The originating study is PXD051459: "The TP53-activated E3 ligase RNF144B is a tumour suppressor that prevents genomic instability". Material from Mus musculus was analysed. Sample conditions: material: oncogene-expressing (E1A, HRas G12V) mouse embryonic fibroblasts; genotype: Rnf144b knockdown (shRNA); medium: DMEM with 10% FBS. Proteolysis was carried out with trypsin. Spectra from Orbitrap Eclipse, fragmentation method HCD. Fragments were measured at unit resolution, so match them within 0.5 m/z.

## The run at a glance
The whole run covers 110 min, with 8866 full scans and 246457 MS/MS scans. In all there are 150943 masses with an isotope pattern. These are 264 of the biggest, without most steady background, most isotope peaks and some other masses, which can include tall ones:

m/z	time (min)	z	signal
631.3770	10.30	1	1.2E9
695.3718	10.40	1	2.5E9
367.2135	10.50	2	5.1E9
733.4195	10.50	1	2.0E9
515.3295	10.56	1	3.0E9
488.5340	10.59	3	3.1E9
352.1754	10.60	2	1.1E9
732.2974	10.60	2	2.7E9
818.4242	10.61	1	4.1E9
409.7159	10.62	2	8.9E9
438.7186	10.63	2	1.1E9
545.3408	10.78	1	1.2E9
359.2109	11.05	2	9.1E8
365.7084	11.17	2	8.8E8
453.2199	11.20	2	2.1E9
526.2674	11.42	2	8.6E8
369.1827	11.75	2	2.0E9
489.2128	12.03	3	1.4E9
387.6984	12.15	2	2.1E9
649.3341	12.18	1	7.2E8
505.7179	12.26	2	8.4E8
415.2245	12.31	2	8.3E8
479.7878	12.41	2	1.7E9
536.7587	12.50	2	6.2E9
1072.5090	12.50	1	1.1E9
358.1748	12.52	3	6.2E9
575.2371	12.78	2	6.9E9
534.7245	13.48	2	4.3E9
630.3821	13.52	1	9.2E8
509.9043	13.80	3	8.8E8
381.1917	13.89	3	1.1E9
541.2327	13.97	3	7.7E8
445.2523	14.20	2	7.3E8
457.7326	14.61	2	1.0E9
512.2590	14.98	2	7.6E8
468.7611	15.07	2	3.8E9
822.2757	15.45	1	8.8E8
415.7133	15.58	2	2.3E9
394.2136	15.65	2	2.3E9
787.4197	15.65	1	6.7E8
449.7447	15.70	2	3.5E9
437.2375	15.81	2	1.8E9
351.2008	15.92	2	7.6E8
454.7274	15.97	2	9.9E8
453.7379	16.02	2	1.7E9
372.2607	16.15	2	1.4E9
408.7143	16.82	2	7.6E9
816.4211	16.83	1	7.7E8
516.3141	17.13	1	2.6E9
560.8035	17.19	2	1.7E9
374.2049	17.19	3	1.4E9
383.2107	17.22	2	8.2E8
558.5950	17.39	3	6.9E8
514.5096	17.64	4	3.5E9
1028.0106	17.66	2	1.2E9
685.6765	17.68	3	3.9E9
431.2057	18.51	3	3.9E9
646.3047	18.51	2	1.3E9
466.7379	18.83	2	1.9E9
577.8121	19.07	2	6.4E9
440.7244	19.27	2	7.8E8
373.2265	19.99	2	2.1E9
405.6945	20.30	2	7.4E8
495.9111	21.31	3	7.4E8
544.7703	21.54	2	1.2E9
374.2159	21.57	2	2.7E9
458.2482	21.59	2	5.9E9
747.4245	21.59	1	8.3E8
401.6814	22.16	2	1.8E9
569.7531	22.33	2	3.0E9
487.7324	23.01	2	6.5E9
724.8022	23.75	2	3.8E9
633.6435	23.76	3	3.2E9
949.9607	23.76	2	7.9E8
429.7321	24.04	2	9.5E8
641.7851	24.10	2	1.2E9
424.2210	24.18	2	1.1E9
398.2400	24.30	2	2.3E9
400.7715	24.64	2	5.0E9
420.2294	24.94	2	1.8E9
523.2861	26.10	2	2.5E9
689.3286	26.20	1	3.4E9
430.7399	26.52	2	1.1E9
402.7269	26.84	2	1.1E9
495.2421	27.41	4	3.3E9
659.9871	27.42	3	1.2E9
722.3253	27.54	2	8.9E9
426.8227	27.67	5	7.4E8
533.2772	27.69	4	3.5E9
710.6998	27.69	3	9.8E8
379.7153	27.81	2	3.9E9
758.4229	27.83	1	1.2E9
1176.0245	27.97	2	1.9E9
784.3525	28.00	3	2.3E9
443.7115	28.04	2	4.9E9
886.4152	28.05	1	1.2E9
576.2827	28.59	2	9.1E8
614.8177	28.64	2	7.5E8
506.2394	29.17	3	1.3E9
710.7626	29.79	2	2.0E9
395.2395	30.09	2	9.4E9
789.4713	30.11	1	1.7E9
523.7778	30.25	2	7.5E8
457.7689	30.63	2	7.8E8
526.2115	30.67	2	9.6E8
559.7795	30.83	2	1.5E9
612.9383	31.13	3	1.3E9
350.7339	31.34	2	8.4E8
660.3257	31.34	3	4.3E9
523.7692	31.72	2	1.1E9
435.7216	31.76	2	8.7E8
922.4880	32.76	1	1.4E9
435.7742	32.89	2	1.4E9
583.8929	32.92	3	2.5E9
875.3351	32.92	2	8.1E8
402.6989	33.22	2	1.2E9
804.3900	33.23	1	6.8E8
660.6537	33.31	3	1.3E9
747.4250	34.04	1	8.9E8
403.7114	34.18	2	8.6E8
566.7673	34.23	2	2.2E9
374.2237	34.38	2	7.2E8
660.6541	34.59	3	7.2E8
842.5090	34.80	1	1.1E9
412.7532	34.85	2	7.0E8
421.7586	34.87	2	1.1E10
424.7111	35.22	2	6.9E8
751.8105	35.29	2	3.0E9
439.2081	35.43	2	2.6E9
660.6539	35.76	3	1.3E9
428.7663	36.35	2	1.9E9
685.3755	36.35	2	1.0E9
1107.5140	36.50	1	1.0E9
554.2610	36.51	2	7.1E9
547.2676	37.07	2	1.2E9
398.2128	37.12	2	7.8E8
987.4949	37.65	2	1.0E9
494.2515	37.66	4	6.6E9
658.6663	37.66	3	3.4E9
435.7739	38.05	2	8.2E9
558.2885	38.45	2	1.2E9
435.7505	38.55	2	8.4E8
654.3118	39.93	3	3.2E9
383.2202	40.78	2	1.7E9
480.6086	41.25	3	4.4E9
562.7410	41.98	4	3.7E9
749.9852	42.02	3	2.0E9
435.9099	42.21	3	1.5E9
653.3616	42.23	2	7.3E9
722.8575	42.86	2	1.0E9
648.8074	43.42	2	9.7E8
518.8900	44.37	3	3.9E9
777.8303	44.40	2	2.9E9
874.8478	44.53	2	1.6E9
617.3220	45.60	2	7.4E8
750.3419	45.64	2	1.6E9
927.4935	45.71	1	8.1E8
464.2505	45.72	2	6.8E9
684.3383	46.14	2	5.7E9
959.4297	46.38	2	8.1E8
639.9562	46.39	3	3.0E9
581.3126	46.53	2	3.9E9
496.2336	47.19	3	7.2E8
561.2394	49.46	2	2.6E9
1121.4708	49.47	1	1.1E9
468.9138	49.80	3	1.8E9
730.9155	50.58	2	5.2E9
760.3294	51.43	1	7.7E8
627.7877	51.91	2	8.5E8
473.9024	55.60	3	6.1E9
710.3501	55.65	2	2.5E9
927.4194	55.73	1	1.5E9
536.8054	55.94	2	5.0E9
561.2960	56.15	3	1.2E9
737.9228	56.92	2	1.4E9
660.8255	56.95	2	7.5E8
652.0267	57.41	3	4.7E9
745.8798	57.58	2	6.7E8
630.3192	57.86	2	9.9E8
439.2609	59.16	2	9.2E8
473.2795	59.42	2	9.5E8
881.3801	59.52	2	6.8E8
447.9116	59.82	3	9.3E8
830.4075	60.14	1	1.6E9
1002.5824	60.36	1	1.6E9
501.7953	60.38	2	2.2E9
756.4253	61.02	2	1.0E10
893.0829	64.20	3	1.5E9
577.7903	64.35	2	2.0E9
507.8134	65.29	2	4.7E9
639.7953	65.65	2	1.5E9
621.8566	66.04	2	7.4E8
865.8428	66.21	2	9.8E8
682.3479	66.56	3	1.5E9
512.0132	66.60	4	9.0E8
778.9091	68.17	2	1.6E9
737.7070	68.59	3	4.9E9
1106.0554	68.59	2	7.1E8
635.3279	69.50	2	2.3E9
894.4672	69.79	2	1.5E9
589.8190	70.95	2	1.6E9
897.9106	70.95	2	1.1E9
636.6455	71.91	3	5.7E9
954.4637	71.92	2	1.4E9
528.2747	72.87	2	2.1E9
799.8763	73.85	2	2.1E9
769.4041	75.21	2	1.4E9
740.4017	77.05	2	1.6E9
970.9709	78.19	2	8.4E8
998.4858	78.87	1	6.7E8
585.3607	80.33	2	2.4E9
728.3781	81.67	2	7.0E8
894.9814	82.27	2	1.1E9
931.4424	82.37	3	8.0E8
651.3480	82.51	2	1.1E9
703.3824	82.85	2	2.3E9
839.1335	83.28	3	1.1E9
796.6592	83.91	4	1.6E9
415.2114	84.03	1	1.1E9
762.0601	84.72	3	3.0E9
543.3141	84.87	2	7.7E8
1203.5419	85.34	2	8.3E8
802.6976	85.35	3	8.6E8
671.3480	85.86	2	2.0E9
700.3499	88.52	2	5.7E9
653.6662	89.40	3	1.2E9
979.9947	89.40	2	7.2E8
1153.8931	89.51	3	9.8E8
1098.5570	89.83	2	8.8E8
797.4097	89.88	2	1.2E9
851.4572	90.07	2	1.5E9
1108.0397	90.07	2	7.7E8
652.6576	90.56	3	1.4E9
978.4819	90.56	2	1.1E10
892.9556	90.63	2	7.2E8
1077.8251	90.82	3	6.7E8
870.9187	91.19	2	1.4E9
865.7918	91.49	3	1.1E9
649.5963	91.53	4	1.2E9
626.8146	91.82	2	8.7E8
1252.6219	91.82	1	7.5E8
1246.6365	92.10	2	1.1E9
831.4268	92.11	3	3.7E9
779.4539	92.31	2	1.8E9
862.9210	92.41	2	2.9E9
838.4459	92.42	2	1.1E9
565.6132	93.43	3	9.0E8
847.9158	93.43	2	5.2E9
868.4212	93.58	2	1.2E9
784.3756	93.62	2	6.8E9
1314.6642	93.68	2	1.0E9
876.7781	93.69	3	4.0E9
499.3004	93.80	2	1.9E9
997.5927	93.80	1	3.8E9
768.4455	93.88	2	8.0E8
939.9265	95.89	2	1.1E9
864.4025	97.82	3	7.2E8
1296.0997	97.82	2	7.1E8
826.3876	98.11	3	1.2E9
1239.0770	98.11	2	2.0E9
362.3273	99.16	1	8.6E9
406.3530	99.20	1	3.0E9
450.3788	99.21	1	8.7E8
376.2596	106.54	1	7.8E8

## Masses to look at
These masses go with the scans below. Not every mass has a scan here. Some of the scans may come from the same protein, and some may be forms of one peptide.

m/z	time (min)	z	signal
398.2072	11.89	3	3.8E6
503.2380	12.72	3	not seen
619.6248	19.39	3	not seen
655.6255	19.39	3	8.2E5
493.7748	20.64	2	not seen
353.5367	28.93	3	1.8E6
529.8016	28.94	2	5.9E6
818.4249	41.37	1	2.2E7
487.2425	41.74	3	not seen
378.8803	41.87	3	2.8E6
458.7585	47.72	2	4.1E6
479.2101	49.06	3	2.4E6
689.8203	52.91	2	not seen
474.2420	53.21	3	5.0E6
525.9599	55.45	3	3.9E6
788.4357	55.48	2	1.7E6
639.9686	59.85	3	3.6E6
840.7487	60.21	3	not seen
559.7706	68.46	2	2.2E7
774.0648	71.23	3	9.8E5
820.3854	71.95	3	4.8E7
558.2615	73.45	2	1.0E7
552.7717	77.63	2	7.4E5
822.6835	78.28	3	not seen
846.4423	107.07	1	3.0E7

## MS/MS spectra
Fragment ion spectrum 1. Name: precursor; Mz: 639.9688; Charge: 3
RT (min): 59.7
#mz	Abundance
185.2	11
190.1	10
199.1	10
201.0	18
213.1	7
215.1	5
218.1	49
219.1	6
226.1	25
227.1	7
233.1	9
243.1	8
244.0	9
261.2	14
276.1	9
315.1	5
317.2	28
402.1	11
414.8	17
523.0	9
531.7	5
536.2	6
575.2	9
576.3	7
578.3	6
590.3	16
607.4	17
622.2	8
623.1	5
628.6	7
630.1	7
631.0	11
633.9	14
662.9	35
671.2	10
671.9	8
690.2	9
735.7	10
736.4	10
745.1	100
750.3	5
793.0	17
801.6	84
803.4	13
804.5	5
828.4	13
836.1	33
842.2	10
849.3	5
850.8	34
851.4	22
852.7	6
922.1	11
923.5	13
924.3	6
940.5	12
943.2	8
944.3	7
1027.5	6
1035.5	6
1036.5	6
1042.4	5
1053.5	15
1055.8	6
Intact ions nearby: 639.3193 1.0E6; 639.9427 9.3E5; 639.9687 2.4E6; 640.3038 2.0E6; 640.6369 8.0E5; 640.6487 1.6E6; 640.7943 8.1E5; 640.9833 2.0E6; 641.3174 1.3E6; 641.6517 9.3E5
Fragment assignments:
m/z 190.1: a2
m/z 218.1: b2
m/z 243.1: y2-H2O
m/z 261.2: y2
m/z 317.2: b3
m/z 575.2: y4
m/z 607.4: y10 2+
m/z 671.2: y11 2+
m/z 690.2: y5
m/z 745.1: y12 2+
m/z 801.6: y13 2+
m/z 803.4: y6
m/z 804.5: y6 isotope
m/z 850.8: y14 2+
m/z 922.1: y15-H2O 2+
m/z 923.5: y7-NH3
m/z 940.5: y7
Top candidate: GC[Carbamidomethyl]VIFQGTDHIDQWNK
Estimated probability: 0.99
Source protein: a variant or close relative of Mitogen-activated protein kinase 9 (Mapk9, Q9WTU6)

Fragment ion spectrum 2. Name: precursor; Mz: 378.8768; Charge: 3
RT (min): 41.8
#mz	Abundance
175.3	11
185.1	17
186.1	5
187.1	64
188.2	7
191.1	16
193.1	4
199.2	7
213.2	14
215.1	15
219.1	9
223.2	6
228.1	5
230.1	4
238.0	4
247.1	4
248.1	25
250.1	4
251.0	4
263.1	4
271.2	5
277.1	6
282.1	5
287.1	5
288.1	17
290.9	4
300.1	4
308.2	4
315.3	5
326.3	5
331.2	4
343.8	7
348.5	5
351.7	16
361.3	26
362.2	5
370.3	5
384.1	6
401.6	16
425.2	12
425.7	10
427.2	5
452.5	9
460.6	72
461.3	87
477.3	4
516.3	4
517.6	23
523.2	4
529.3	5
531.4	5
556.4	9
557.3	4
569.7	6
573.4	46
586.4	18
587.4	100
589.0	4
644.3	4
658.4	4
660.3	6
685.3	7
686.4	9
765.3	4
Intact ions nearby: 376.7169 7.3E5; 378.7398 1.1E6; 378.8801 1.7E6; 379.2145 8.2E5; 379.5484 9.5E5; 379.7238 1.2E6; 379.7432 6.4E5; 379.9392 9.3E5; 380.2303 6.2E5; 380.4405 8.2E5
Fragment assignments:
m/z 175.3: y1
m/z 187.1: a2
m/z 215.1: b2
m/z 288.1: y2
m/z 351.7: y6 2+
m/z 425.2: y7 2+
m/z 460.6: y8 2+
m/z 517.6: y9 2+
Top candidate: TLAFGVEELR
Estimated probability: 0.98
Source protein: Transmembrane and coiled-coil domain-containing protein 6 (Tmco6, Q8BQX5)

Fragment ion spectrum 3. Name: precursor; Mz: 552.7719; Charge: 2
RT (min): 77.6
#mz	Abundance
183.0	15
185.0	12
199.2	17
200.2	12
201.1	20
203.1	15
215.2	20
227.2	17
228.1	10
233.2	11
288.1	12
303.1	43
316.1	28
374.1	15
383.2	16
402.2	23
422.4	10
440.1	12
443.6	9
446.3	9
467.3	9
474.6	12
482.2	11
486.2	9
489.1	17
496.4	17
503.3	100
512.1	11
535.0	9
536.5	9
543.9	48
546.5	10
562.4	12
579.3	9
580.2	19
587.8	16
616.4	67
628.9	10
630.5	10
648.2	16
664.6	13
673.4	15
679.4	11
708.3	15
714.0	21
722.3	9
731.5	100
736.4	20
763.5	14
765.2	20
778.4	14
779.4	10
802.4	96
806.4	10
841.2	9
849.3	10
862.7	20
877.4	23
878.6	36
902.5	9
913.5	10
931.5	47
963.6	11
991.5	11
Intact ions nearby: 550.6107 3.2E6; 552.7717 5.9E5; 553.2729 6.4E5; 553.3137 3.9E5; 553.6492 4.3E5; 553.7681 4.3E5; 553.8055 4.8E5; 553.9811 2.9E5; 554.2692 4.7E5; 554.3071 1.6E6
Fragment assignments:
m/z 288.1: y2
m/z 303.1: b2
m/z 374.1: b3
m/z 402.2: y3
m/z 486.2: y4-NH3
m/z 489.1: b4
m/z 503.3: y4
m/z 543.9: prec-H2O 2+
m/z 616.4: y5
m/z 731.5: y6
m/z 802.4: y7
m/z 913.5: y8-H2O or b8-NH3
m/z 931.5: y8
Top candidate: [Acetyl]-MEADITNLR
Estimated probability: 0.99
Source protein: Protein Spindly (Spdl1, Q923A2)

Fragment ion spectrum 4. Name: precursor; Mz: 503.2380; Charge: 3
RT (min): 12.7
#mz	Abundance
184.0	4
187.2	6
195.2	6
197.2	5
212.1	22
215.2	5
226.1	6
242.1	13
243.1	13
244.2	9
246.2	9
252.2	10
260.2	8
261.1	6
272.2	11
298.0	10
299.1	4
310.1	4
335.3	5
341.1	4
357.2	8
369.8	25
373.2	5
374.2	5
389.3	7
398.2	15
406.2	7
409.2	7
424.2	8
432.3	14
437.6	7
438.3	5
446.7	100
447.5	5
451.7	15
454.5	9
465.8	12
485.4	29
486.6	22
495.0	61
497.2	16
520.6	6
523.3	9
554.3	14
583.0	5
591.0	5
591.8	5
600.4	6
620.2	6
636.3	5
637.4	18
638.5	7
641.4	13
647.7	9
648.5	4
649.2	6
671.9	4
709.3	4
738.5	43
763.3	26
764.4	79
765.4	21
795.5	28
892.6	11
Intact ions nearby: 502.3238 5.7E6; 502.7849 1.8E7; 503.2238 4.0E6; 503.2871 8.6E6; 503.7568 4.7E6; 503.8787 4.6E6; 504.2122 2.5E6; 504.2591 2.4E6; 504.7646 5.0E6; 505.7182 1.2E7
Fragment assignments:
m/z 215.2: b2-H2O
m/z 260.2: y4 2+
m/z 373.2: y3-NH3
m/z 398.2: b8 2+
m/z 446.7: b9 2+
m/z 451.7: y8 2+
m/z 495.0: y9 2+
m/z 497.2: prec-H2O 3+
m/z 795.5: b8
m/z 892.6: b9
Top candidate: TMSSLSTSPPEQSR
Estimated probability: 0.85
Could also be: none of these - 0.15
Source protein: Uncharacterized protein (Q3UE27)

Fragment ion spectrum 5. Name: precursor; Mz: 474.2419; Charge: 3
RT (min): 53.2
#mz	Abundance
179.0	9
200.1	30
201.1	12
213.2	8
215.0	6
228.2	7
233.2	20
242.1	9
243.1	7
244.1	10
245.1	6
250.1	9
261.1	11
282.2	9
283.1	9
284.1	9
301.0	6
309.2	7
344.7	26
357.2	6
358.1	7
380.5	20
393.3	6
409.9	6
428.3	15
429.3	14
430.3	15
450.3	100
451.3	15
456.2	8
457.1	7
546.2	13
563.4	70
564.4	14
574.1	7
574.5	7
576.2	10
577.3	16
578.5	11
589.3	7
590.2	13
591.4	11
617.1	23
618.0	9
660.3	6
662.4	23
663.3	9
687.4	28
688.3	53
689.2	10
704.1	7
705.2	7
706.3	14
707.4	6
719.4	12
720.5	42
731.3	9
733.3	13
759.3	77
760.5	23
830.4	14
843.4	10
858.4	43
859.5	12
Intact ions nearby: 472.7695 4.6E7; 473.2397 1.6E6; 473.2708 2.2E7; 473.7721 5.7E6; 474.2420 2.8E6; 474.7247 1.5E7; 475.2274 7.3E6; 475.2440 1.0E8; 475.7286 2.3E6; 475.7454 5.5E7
Fragment assignments:
m/z 244.1: a2
m/z 282.2: y5 2+
m/z 309.2: b6 2+
m/z 344.7: b7 2+
m/z 380.5: b8 2+
m/z 393.3: y3
m/z 450.3: y4
m/z 451.3: y4 isotope
m/z 546.2: b5
m/z 563.4: y5
m/z 564.4: y5 isotope
m/z 589.3: a6
m/z 662.4: y6
m/z 663.3: y6 isotope
m/z 688.3: b7
m/z 689.2: b7 isotope
m/z 733.3: y7
m/z 759.3: b8
m/z 760.5: b8 isotope
m/z 858.4: b9
m/z 859.5: b9 isotope
Top candidate: RDC[Carbamidomethyl]GGAAAVLGAFR
Estimated probability: 0.99
Source protein: Probable aminopeptidase NPEPL1 (Npepl1, Q6NSR8)

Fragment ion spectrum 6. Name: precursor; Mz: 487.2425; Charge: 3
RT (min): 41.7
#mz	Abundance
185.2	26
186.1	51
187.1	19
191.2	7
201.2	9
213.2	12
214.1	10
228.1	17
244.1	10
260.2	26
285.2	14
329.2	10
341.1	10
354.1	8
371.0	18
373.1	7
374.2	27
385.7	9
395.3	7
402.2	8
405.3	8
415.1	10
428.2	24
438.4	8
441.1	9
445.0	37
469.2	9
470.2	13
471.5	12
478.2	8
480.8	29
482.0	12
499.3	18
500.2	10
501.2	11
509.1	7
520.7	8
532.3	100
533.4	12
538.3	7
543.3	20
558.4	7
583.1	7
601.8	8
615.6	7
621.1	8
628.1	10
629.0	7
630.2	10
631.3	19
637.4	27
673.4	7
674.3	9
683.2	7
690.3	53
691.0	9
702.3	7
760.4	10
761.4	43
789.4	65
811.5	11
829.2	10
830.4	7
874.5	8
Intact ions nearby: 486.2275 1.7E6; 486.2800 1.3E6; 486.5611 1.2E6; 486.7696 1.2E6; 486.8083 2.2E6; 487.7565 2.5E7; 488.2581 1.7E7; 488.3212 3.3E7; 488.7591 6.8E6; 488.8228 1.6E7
Fragment assignments:
m/z 244.1: b3
m/z 354.1: b4-H2O
m/z 374.2: y3
m/z 395.3: y8 2+
m/z 428.2: y4-NH3
m/z 445.0: y4
m/z 499.3: b11-H2O 2+
m/z 501.2: b5
m/z 532.3: y5
m/z 533.4: y5 isotope
m/z 631.3: y6
m/z 702.3: y7
m/z 789.4: y8
m/z 829.2: b9
Top candidate: GADQEIGSAVSAAQR
Estimated probability: 0.99
Source protein: Translation initiation factor eIF2B subunit delta (Eif2b4, Q61749)

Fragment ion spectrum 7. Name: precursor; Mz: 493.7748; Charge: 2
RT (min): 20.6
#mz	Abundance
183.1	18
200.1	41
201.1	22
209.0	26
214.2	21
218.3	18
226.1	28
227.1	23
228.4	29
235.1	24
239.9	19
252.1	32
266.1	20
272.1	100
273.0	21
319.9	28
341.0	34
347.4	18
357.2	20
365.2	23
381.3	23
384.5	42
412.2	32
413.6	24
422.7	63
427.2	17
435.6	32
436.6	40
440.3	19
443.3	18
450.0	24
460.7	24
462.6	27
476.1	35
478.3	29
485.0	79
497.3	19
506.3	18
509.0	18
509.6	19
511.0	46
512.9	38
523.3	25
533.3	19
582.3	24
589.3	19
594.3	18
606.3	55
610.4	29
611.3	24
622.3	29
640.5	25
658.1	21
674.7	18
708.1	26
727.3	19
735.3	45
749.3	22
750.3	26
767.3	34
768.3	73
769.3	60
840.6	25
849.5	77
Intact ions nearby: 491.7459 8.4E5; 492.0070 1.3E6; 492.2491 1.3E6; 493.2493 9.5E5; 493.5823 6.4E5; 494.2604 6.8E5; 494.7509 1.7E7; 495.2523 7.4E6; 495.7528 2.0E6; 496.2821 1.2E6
Fragment assignments:
m/z 200.1: y2-H2O
m/z 235.1: b2-NH3
m/z 252.1: b2
m/z 365.2: b3
m/z 381.3: y3
m/z 478.3: b4
m/z 485.0: prec-H2O 2+
m/z 589.3: b5-NH3
m/z 606.3: b5
m/z 622.3: y5
m/z 735.3: y6
m/z 849.5: y7
Top candidate: HNLIQYAK
Estimated probability: 0.99
Source protein: Uncharacterized protein C3orf38 homolog (Q3TTL0)

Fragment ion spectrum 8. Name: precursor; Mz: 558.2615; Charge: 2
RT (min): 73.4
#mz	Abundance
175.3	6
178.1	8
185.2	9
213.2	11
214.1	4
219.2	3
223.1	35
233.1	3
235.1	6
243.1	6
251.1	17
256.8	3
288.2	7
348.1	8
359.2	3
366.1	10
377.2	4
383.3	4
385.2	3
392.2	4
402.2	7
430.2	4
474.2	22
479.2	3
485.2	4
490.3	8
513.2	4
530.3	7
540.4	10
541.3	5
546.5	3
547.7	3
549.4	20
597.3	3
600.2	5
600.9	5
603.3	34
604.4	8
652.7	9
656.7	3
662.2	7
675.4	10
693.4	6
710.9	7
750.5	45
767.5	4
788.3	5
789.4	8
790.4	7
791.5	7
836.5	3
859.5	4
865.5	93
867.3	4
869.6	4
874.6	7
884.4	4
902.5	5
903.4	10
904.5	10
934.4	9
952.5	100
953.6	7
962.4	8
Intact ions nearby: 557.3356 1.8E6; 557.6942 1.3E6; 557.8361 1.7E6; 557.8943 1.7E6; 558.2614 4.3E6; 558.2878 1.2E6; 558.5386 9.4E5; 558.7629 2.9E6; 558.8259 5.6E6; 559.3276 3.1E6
Fragment assignments:
m/z 223.1: a2
m/z 233.1: b2-H2O
m/z 251.1: b2
m/z 288.2: y2
m/z 348.1: b3-H2O
m/z 366.1: b3
m/z 474.2: y3
m/z 485.2: a4
m/z 513.2: b4
m/z 549.4: prec-H2O 2+
m/z 603.3: y4
m/z 604.4: y4 isotope
m/z 750.5: y5
m/z 865.5: y6
m/z 934.4: y7-H2O
m/z 952.5: y7
m/z 953.6: y7 isotope
Top candidate: YSDFEWLR
Estimated probability: 0.99
Source protein: Sorting nexin-3 (Snx3, O70492)

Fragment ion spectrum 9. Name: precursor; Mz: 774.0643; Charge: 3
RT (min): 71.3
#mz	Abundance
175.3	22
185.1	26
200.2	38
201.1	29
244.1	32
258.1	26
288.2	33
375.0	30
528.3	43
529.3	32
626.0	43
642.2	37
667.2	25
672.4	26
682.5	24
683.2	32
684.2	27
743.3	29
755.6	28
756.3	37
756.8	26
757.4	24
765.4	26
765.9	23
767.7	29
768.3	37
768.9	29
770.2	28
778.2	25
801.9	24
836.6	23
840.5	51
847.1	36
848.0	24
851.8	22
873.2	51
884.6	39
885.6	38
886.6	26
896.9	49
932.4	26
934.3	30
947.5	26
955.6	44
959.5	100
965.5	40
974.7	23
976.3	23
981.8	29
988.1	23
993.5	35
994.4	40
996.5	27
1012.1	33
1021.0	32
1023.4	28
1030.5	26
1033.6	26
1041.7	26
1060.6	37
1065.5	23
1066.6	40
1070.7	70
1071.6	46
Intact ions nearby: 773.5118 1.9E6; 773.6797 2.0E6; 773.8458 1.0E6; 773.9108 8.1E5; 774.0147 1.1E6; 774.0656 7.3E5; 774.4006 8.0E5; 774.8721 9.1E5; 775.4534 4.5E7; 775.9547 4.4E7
Fragment assignments:
m/z 288.2: y2
m/z 529.3: y4
m/z 626.0: b11 2+
m/z 683.2: b12 2+
m/z 743.3: b7
m/z 755.6: y6
m/z 768.3: prec-H2O 3+
m/z 884.6: y7
m/z 896.9: b16 2+
m/z 955.6: y8
m/z 976.3: b9-NH3
m/z 993.5: b9
m/z 996.5: y17 2+
m/z 1070.7: y9
m/z 1071.6: y9 isotope
Top candidate: GRDPTSESYKEDAELLLQIR
Estimated probability: 0.99
Source protein: SUMO-activating enzyme subunit 1 (Sae1, Q9R1T2)

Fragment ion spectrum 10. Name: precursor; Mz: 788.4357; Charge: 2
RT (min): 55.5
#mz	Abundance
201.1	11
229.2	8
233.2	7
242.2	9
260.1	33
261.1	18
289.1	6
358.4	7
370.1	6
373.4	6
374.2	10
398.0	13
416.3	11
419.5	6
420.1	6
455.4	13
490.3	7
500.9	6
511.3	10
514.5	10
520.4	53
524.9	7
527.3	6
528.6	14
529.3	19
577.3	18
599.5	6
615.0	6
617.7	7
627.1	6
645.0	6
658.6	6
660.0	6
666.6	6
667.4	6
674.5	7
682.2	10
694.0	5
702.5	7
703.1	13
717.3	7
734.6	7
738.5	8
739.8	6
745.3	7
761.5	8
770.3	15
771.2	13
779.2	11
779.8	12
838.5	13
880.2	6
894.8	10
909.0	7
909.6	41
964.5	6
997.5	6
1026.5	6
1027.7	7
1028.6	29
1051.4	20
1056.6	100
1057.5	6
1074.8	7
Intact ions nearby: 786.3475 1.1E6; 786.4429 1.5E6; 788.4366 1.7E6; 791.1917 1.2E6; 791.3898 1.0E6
Fragment assignments:
m/z 242.2: y2-H2O
m/z 260.1: y2
m/z 358.4: b3
m/z 419.5: y7 2+
m/z 455.4: b4
m/z 520.4: y4
m/z 682.2: b6
m/z 738.5: y6
m/z 779.8: prec-H2O 2+
m/z 838.5: b8
m/z 894.8: y8
m/z 909.6: b9
m/z 1056.6: b10
m/z 1057.5: b10 isotope
Top candidate: RSNPQVGVAFPYIK
Estimated probability: 0.99
Source protein: X-ray repair cross-complementing protein 5 (Xrcc5, P27641)

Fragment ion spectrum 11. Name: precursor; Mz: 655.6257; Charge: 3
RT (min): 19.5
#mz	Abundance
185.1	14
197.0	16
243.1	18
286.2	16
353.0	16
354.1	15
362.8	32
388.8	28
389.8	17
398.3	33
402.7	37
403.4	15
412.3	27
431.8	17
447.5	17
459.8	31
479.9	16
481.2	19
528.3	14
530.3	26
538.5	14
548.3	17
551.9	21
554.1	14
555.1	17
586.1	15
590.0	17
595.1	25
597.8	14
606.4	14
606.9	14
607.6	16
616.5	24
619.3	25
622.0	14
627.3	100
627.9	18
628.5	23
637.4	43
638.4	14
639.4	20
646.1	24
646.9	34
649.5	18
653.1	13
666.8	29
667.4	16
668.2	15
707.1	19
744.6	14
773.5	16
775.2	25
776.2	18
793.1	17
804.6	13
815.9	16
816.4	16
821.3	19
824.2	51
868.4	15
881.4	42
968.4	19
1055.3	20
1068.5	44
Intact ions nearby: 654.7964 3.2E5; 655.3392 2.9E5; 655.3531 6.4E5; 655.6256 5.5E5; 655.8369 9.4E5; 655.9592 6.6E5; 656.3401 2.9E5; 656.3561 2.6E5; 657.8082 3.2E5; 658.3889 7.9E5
Fragment assignments:
m/z 362.8: b7 2+
m/z 412.3: b4 or b8 2+
m/z 528.3: y11 2+
m/z 627.3: b6
m/z 824.2: y8
m/z 881.4: y9
m/z 968.4: y10
m/z 1055.3: y11
Top candidate: RSPATNPVSSSGGGMSDDDK
Estimated probability: 0.90
Source protein: Conserved oligomeric Golgi complex subunit 2 (Cog2, Q921L5)

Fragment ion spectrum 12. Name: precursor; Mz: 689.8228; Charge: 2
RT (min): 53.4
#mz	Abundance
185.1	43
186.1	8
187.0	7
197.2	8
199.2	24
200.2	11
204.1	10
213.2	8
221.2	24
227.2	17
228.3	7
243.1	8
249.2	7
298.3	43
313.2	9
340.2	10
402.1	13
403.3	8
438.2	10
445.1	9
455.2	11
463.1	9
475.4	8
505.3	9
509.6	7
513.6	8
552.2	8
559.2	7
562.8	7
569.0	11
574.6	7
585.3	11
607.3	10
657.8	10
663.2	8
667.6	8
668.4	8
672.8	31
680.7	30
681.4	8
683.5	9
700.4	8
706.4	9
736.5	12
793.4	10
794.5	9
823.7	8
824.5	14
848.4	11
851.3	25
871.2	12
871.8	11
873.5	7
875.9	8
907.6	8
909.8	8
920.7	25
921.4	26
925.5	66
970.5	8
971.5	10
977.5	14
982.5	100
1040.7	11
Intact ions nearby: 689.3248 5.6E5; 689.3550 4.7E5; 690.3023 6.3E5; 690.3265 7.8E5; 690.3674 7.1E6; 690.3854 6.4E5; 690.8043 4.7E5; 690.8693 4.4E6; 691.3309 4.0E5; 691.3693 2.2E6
Fragment assignments:
m/z 185.1: b2
m/z 298.3: b3
m/z 607.3: y5
m/z 680.7: prec-H2O 2+
m/z 736.5: y6
m/z 851.3: y7
m/z 873.5: a8
m/z 982.5: y8
Top candidate: ALLVMDEEEDSK
Estimated probability: 0.98
Source protein: ESF1 homolog (Esf1, Q3V1V3)

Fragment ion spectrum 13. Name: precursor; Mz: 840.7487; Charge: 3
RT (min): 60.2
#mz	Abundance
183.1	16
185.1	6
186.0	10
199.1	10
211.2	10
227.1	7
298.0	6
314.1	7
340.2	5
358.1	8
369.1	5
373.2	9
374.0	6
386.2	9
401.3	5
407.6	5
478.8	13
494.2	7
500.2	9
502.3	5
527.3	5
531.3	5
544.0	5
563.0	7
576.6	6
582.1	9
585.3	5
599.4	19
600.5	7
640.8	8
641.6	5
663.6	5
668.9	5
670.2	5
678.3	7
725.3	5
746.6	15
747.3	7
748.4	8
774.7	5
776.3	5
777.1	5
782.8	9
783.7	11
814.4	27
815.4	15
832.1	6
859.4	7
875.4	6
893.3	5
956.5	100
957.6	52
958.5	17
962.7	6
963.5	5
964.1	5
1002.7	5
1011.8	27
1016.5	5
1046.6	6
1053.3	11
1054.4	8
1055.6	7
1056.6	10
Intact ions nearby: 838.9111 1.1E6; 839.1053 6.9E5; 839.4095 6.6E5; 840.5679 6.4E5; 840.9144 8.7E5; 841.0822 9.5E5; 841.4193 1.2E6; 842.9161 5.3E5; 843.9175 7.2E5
Fragment assignments:
m/z 227.1: b2-NH3
m/z 340.2: b3-NH3
m/z 373.2: y3
m/z 478.8: y8 2+
m/z 494.2: b4
m/z 502.3: y4
m/z 599.4: y5
m/z 600.5: y5 isotope
m/z 640.8: b11 2+
m/z 746.6: y6
m/z 782.8: b14 2+
m/z 814.4: y14 2+
m/z 859.4: y7
m/z 875.4: b8-H2O
m/z 893.3: b8
m/z 956.5: y8
m/z 957.6: y8 isotope
m/z 1053.3: b9
m/z 1054.4: b9 isotope
Top candidate: ENLHPQSSC[Carbamidomethyl]VQGQVPIFPETPR
Estimated probability: 0.99
Source protein: CUE domain-containing protein 2 (Cuedc2, Q9CXX9)

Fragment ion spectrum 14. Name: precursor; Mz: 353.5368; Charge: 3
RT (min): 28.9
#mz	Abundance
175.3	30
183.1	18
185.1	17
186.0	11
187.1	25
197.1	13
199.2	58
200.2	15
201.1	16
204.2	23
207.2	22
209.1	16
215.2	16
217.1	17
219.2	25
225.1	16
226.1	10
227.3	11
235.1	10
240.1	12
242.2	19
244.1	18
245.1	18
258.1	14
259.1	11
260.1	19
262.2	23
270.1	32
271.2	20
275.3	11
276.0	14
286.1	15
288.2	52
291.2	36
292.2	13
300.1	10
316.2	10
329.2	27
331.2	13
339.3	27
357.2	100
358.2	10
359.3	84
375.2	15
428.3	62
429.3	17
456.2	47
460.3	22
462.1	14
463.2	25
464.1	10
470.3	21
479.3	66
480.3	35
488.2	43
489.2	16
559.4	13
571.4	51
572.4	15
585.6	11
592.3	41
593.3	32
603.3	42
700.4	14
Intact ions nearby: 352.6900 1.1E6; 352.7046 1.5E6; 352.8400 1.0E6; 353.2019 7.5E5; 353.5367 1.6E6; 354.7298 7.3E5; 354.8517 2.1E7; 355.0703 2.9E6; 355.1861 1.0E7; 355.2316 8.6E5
Fragment assignments:
m/z 175.3: y1
m/z 242.2: a2
m/z 270.1: b2 or y2-H2O
m/z 286.1: b5 2+
m/z 288.2: y2
m/z 329.2: a3
m/z 339.3: b3-H2O
m/z 357.2: b3
m/z 358.2: b3 isotope
m/z 359.3: y3
m/z 456.2: b4
m/z 488.2: y4
m/z 489.2: y4 isotope
m/z 571.4: b5
m/z 572.4: b5 isotope
m/z 603.3: y5
m/z 700.4: b6
Top candidate: RISVDEALR
Estimated probability: 0.99
Source protein: Mitogen-activated protein kinase 9 (Mapk9, Q9WTU6)

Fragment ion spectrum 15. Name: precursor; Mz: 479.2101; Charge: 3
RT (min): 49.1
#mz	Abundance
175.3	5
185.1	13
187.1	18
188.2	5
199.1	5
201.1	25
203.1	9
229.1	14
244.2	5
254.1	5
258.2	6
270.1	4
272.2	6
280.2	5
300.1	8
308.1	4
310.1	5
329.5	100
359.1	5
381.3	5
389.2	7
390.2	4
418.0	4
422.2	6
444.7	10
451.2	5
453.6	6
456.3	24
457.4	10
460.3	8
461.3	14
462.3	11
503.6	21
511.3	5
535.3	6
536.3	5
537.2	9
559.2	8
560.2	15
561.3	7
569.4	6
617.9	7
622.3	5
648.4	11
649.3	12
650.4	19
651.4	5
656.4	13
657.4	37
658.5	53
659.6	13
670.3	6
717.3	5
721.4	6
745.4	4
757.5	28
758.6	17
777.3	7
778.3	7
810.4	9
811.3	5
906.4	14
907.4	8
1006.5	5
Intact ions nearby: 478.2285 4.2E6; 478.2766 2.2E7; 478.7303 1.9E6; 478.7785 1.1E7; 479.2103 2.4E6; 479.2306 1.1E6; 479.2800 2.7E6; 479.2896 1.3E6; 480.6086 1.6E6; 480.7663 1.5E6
Fragment assignments:
m/z 185.1: b2-H2O
m/z 203.1: b2
m/z 244.2: y2-H2O
m/z 300.1: b3-H2O
m/z 389.2: y6 2+
m/z 422.2: y3
m/z 444.7: y7-H2O 2+
m/z 503.6: y8 2+
m/z 559.2: y4
m/z 560.2: y9 2+
m/z 777.3: y6
m/z 906.4: y7
m/z 907.4: y7 isotope
Top candidate: DSDLVEAFHC[Carbamidomethyl]DK
Estimated probability: 0.99
Source protein: Cell cycle checkpoint protein RAD1 (Rad1, Q9QWZ1)

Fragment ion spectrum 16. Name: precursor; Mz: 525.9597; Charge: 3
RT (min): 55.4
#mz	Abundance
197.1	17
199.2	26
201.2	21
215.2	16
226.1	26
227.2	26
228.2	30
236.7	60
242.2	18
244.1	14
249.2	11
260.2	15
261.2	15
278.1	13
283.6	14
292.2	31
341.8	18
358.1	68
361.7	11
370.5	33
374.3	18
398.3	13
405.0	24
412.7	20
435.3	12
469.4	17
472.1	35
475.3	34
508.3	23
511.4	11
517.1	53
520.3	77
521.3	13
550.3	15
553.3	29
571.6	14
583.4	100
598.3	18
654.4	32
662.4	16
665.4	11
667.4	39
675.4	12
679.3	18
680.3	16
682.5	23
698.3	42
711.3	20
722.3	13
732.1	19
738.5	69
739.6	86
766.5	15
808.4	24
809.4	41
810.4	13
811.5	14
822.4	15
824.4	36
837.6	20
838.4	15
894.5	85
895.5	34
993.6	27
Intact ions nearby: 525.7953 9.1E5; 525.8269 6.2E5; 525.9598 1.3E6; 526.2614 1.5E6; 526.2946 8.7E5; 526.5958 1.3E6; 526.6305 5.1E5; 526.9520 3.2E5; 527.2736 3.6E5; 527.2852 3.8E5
Same neutral mass as scan 10, in a different charge state and at about the same time. Recurring here: scan 10's b3, b6, y2, y4, y6 and y8.
Fragment assignments:
m/z 226.1: b2-H2O
m/z 228.2: b4 2+
m/z 242.2: y2-H2O
m/z 244.1: b2
m/z 260.2: y2
m/z 292.2: b5 2+
m/z 341.8: b6 2+
m/z 358.1: b3
m/z 370.5: b7 2+
m/z 520.3: y4
m/z 521.3: y4 isotope
m/z 583.4: b5
m/z 665.4: b6-NH3
m/z 667.4: y5
m/z 682.5: b6
m/z 738.5: y6
m/z 739.6: b7
m/z 837.6: y7
m/z 894.5: y8
m/z 895.5: y8 isotope
m/z 993.6: y9
Top candidate: RSNPQVGVAFPYIK
Estimated probability: 0.99
Source protein: X-ray repair cross-complementing protein 5 (Xrcc5, P27641)

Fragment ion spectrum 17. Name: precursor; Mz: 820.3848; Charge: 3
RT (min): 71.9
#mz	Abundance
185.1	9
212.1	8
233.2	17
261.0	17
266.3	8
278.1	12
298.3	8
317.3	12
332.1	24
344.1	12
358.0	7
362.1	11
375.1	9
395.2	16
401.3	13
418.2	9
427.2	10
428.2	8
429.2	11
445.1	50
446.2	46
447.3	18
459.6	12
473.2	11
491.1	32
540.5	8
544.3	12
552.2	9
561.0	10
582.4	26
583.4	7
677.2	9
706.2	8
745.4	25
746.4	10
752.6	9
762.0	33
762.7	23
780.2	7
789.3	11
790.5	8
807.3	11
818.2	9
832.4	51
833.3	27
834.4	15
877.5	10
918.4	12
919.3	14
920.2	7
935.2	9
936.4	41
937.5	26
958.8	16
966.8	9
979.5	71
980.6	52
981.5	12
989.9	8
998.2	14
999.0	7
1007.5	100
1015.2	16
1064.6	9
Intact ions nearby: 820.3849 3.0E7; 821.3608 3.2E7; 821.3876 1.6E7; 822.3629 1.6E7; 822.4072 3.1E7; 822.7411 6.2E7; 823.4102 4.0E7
Fragment assignments:
m/z 317.3: y3
m/z 332.1: b3
m/z 418.2: a4
m/z 445.1: y4
m/z 561.0: b10 2+
m/z 582.4: y5
m/z 583.4: y5 isotope
m/z 706.2: b6
m/z 745.4: y6
m/z 746.4: y6 isotope
m/z 762.0: y13 2+
m/z 789.3: b7-H2O
m/z 807.3: b7
m/z 832.4: y7
m/z 833.3: y7 isotope
m/z 918.4: b8-H2O
m/z 919.3: b8-NH3
m/z 920.2: b8-NH3 isotope
m/z 936.4: b8
m/z 937.5: b8 isotope
m/z 979.5: y8
m/z 980.6: y8 isotope
Top candidate: PAYNPYTEPSMEVFSYHQGLK isolated at M+1
Estimated probability: 0.90
Source protein: Phenylalanine--tRNA ligase alpha subunit (Farsa, Q8C0C7)

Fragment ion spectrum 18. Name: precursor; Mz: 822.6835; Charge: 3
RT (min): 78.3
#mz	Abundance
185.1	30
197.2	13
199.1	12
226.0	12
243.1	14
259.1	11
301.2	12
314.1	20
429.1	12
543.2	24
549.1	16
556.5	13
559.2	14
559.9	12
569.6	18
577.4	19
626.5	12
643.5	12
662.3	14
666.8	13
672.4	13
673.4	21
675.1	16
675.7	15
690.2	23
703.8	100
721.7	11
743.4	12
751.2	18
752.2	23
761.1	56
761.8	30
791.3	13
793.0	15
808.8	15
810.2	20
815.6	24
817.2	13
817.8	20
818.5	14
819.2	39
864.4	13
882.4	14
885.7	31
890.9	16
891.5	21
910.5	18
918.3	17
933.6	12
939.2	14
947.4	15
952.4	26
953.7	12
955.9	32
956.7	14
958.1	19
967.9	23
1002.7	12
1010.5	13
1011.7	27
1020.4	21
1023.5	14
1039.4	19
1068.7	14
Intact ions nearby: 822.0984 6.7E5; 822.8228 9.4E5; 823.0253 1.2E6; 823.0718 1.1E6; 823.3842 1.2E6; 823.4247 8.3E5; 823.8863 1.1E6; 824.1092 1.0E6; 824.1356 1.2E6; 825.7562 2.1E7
Fragment assignments: none made
Top candidate: unassigned

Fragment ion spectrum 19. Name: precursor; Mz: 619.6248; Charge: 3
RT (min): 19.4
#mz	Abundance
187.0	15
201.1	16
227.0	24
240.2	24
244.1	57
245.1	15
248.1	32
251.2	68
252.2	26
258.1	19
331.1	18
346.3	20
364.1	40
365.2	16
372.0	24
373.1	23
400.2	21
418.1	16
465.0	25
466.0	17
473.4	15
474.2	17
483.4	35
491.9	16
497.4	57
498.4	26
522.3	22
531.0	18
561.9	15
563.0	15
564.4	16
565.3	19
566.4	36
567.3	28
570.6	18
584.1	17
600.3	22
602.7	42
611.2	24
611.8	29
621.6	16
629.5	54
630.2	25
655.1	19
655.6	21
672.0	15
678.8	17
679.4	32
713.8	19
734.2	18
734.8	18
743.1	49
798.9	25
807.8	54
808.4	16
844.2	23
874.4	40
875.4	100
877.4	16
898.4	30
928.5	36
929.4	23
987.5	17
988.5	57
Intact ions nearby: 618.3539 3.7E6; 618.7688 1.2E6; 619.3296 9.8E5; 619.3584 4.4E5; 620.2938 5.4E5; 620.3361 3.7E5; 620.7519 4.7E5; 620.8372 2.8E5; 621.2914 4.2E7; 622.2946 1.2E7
Fragment assignments:
m/z 227.0: b2-NH3
m/z 244.1: b2
m/z 400.2: y3
m/z 465.0: y9 2+
m/z 497.4: y4
m/z 600.3: b5
m/z 629.5: y12 2+
m/z 655.6: y6
m/z 672.0: b13-H2O 2+
m/z 678.8: y13 2+
m/z 743.1: y14 2+
m/z 807.8: y15 2+
m/z 928.5: y9
Top candidate: DQEQVEAEGESSAPPRK
Estimated probability: 0.99
Source protein: DET1- and DDB1-associated protein 1 (Dda1, Q9D9Z5)

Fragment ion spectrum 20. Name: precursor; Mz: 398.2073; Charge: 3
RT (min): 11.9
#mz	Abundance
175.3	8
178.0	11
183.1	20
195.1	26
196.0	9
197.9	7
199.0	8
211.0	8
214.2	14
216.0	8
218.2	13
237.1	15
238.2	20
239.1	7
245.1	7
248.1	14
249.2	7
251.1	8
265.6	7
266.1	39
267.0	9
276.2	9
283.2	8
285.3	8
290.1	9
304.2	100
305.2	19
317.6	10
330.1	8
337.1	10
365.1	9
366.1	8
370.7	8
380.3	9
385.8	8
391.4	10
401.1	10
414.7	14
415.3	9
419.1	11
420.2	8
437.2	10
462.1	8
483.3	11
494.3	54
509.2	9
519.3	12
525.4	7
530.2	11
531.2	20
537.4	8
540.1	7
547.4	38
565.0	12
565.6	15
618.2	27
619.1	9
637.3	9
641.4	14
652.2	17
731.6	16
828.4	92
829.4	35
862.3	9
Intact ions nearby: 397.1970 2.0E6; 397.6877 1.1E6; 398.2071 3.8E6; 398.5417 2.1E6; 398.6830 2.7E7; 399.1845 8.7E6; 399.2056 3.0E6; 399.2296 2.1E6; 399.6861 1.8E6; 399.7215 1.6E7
Fragment assignments:
m/z 175.3: y1
m/z 183.1: b4 2+
m/z 304.2: y2
m/z 365.1: b4
m/z 414.7: y7 2+
m/z 419.1: y3
m/z 462.1: b5
m/z 483.3: y8 2+
m/z 547.4: y4 or y10 2+
m/z 618.2: y5
m/z 619.1: y5 isotope
m/z 828.4: y7
m/z 829.4: y7 isotope
Top candidate: VAGHPLAQN[Deamidated]ER
Estimated probability: 0.98
Source protein: Sorting nexin-3 (Snx3, O70492)

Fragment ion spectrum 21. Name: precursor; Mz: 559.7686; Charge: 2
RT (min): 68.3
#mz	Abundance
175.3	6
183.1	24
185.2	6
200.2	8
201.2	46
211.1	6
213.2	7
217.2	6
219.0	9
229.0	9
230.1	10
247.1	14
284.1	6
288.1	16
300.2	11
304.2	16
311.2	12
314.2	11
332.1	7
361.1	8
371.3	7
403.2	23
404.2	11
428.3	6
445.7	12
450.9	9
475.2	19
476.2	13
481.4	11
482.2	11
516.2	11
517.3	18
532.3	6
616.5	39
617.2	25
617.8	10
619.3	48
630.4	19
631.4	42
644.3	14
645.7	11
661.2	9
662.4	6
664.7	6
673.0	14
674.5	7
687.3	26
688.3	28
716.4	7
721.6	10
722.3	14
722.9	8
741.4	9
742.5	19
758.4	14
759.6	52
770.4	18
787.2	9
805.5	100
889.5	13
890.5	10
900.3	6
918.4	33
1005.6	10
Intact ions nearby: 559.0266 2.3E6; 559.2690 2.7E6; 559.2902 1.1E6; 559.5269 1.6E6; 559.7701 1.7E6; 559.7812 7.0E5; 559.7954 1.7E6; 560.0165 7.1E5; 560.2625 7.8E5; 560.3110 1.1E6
Fragment assignments:
m/z 175.3: y1
m/z 183.1: b2-H2O
m/z 201.2: b2
m/z 304.2: a3
m/z 314.2: b3-H2O
m/z 332.1: b3
m/z 361.1: y3
m/z 428.3: b4-H2O
m/z 616.5: y6
m/z 687.3: b7
m/z 741.4: b8-NH3
m/z 758.4: b8
m/z 918.4: y9
Top candidate: AEMNGLAAQ[Deamidated]GR
Estimated probability: 0.70
Could also be: AEMN[Deamidated]GLAAQGR - 0.20
Source protein: Fructose-bisphosphate aldolase C (Aldoc, P05063)

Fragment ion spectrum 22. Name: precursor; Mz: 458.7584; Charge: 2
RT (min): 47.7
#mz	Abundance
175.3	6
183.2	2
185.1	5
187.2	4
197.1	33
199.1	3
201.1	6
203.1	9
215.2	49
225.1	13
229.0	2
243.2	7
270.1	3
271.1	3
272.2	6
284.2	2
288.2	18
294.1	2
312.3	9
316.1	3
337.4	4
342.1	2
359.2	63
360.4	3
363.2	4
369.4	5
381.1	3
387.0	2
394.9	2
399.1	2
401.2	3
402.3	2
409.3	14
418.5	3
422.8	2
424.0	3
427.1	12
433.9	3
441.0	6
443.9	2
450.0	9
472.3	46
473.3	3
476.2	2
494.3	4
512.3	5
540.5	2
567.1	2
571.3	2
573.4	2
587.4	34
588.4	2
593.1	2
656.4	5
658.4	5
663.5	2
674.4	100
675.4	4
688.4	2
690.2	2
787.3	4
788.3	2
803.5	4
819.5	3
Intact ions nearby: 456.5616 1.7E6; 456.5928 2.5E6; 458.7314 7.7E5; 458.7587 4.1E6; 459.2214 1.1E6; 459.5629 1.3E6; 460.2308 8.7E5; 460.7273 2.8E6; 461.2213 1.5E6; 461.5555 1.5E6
Fragment assignments:
m/z 215.2: a2
m/z 225.1: b2-H2O
m/z 243.2: b2
m/z 288.2: y2
m/z 312.3: b3-H2O
m/z 359.2: y3
m/z 360.4: y3 isotope
m/z 427.1: b4-H2O
m/z 450.0: prec-H2O 2+
m/z 472.3: y4
m/z 473.3: y4 isotope
m/z 587.4: y5
m/z 588.4: y5 isotope
m/z 656.4: y6-H2O
m/z 674.4: y6
m/z 675.4: y6 isotope
Top candidate: ELSDIALR
Estimated probability: 0.99
Source protein: Fructose-bisphosphate aldolase C (Aldoc, P05063)

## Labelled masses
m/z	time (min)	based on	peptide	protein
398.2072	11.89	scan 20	VAGHPLAQN[Deamidated]ER	Snx3
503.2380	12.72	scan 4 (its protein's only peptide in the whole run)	TMSSLSTSPPEQSR	Uncharacterized protein (Q3UE27) (rests on one peptide)
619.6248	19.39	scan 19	DQEQVEAEGESSAPPRK	Dda1
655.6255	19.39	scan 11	RSPATNPVSSSGGGMSDDDK	Cog2
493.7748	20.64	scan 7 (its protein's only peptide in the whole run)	HNLIQYAK	Uncharacterized protein C3orf38 homolog (Q3TTL0) (rests on one peptide)
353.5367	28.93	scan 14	RISVDEALR	Mapk9
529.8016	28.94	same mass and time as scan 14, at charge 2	RISVDEALR	Mapk9
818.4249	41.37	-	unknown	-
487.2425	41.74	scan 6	GADQEIGSAVSAAQR	Eif2b4
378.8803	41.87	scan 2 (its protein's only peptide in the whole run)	TLAFGVEELR	Tmco6 (rests on one peptide)
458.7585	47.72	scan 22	ELSDIALR	Aldoc
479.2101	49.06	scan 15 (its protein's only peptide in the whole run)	DSDLVEAFHC[Carbamidomethyl]DK	Rad1 (rests on one peptide)
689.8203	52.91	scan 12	ALLVMDEEEDSK	Esf1
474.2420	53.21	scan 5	RDC[Carbamidomethyl]GGAAAVLGAFR	Npepl1
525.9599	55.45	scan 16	RSNPQVGVAFPYIK	Xrcc5
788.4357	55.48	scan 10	RSNPQVGVAFPYIK	Xrcc5
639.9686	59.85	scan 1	GC[Carbamidomethyl]VIFQGTDHIDQWNK	a variant or close relative of Mapk9
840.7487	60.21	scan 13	ENLHPQSSC[Carbamidomethyl]VQGQVPIFPETPR	Cuedc2
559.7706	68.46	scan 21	AEMNGLAAQ[Deamidated]GR (site uncertain)	Aldoc
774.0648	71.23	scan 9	GRDPTSESYKEDAELLLQIR	Sae1
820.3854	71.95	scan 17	PAYNPYTEPSMEVFSYHQGLK isolated at M+1	Farsa
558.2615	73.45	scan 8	YSDFEWLR	Snx3
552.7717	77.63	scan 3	[Acetyl]-MEADITNLR	Spdl1
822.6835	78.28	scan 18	unknown	-
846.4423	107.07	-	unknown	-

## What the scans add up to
- Scans 1 and 14: 2 peptides of Mitogen-activated protein kinase 9 (Mapk9, Q9WTU6) or of its close relatives.
- Scans 8 and 20: 2 peptides of Sorting nexin-3 (Snx3, O70492). These scans cover residues 71-78 and 129-139 of its 162 residues.
- Scans 21 and 22: 2 peptides of Fructose-bisphosphate aldolase C (Aldoc, P05063). These scans cover residues 15-22 and 332-342 of its 363 residues.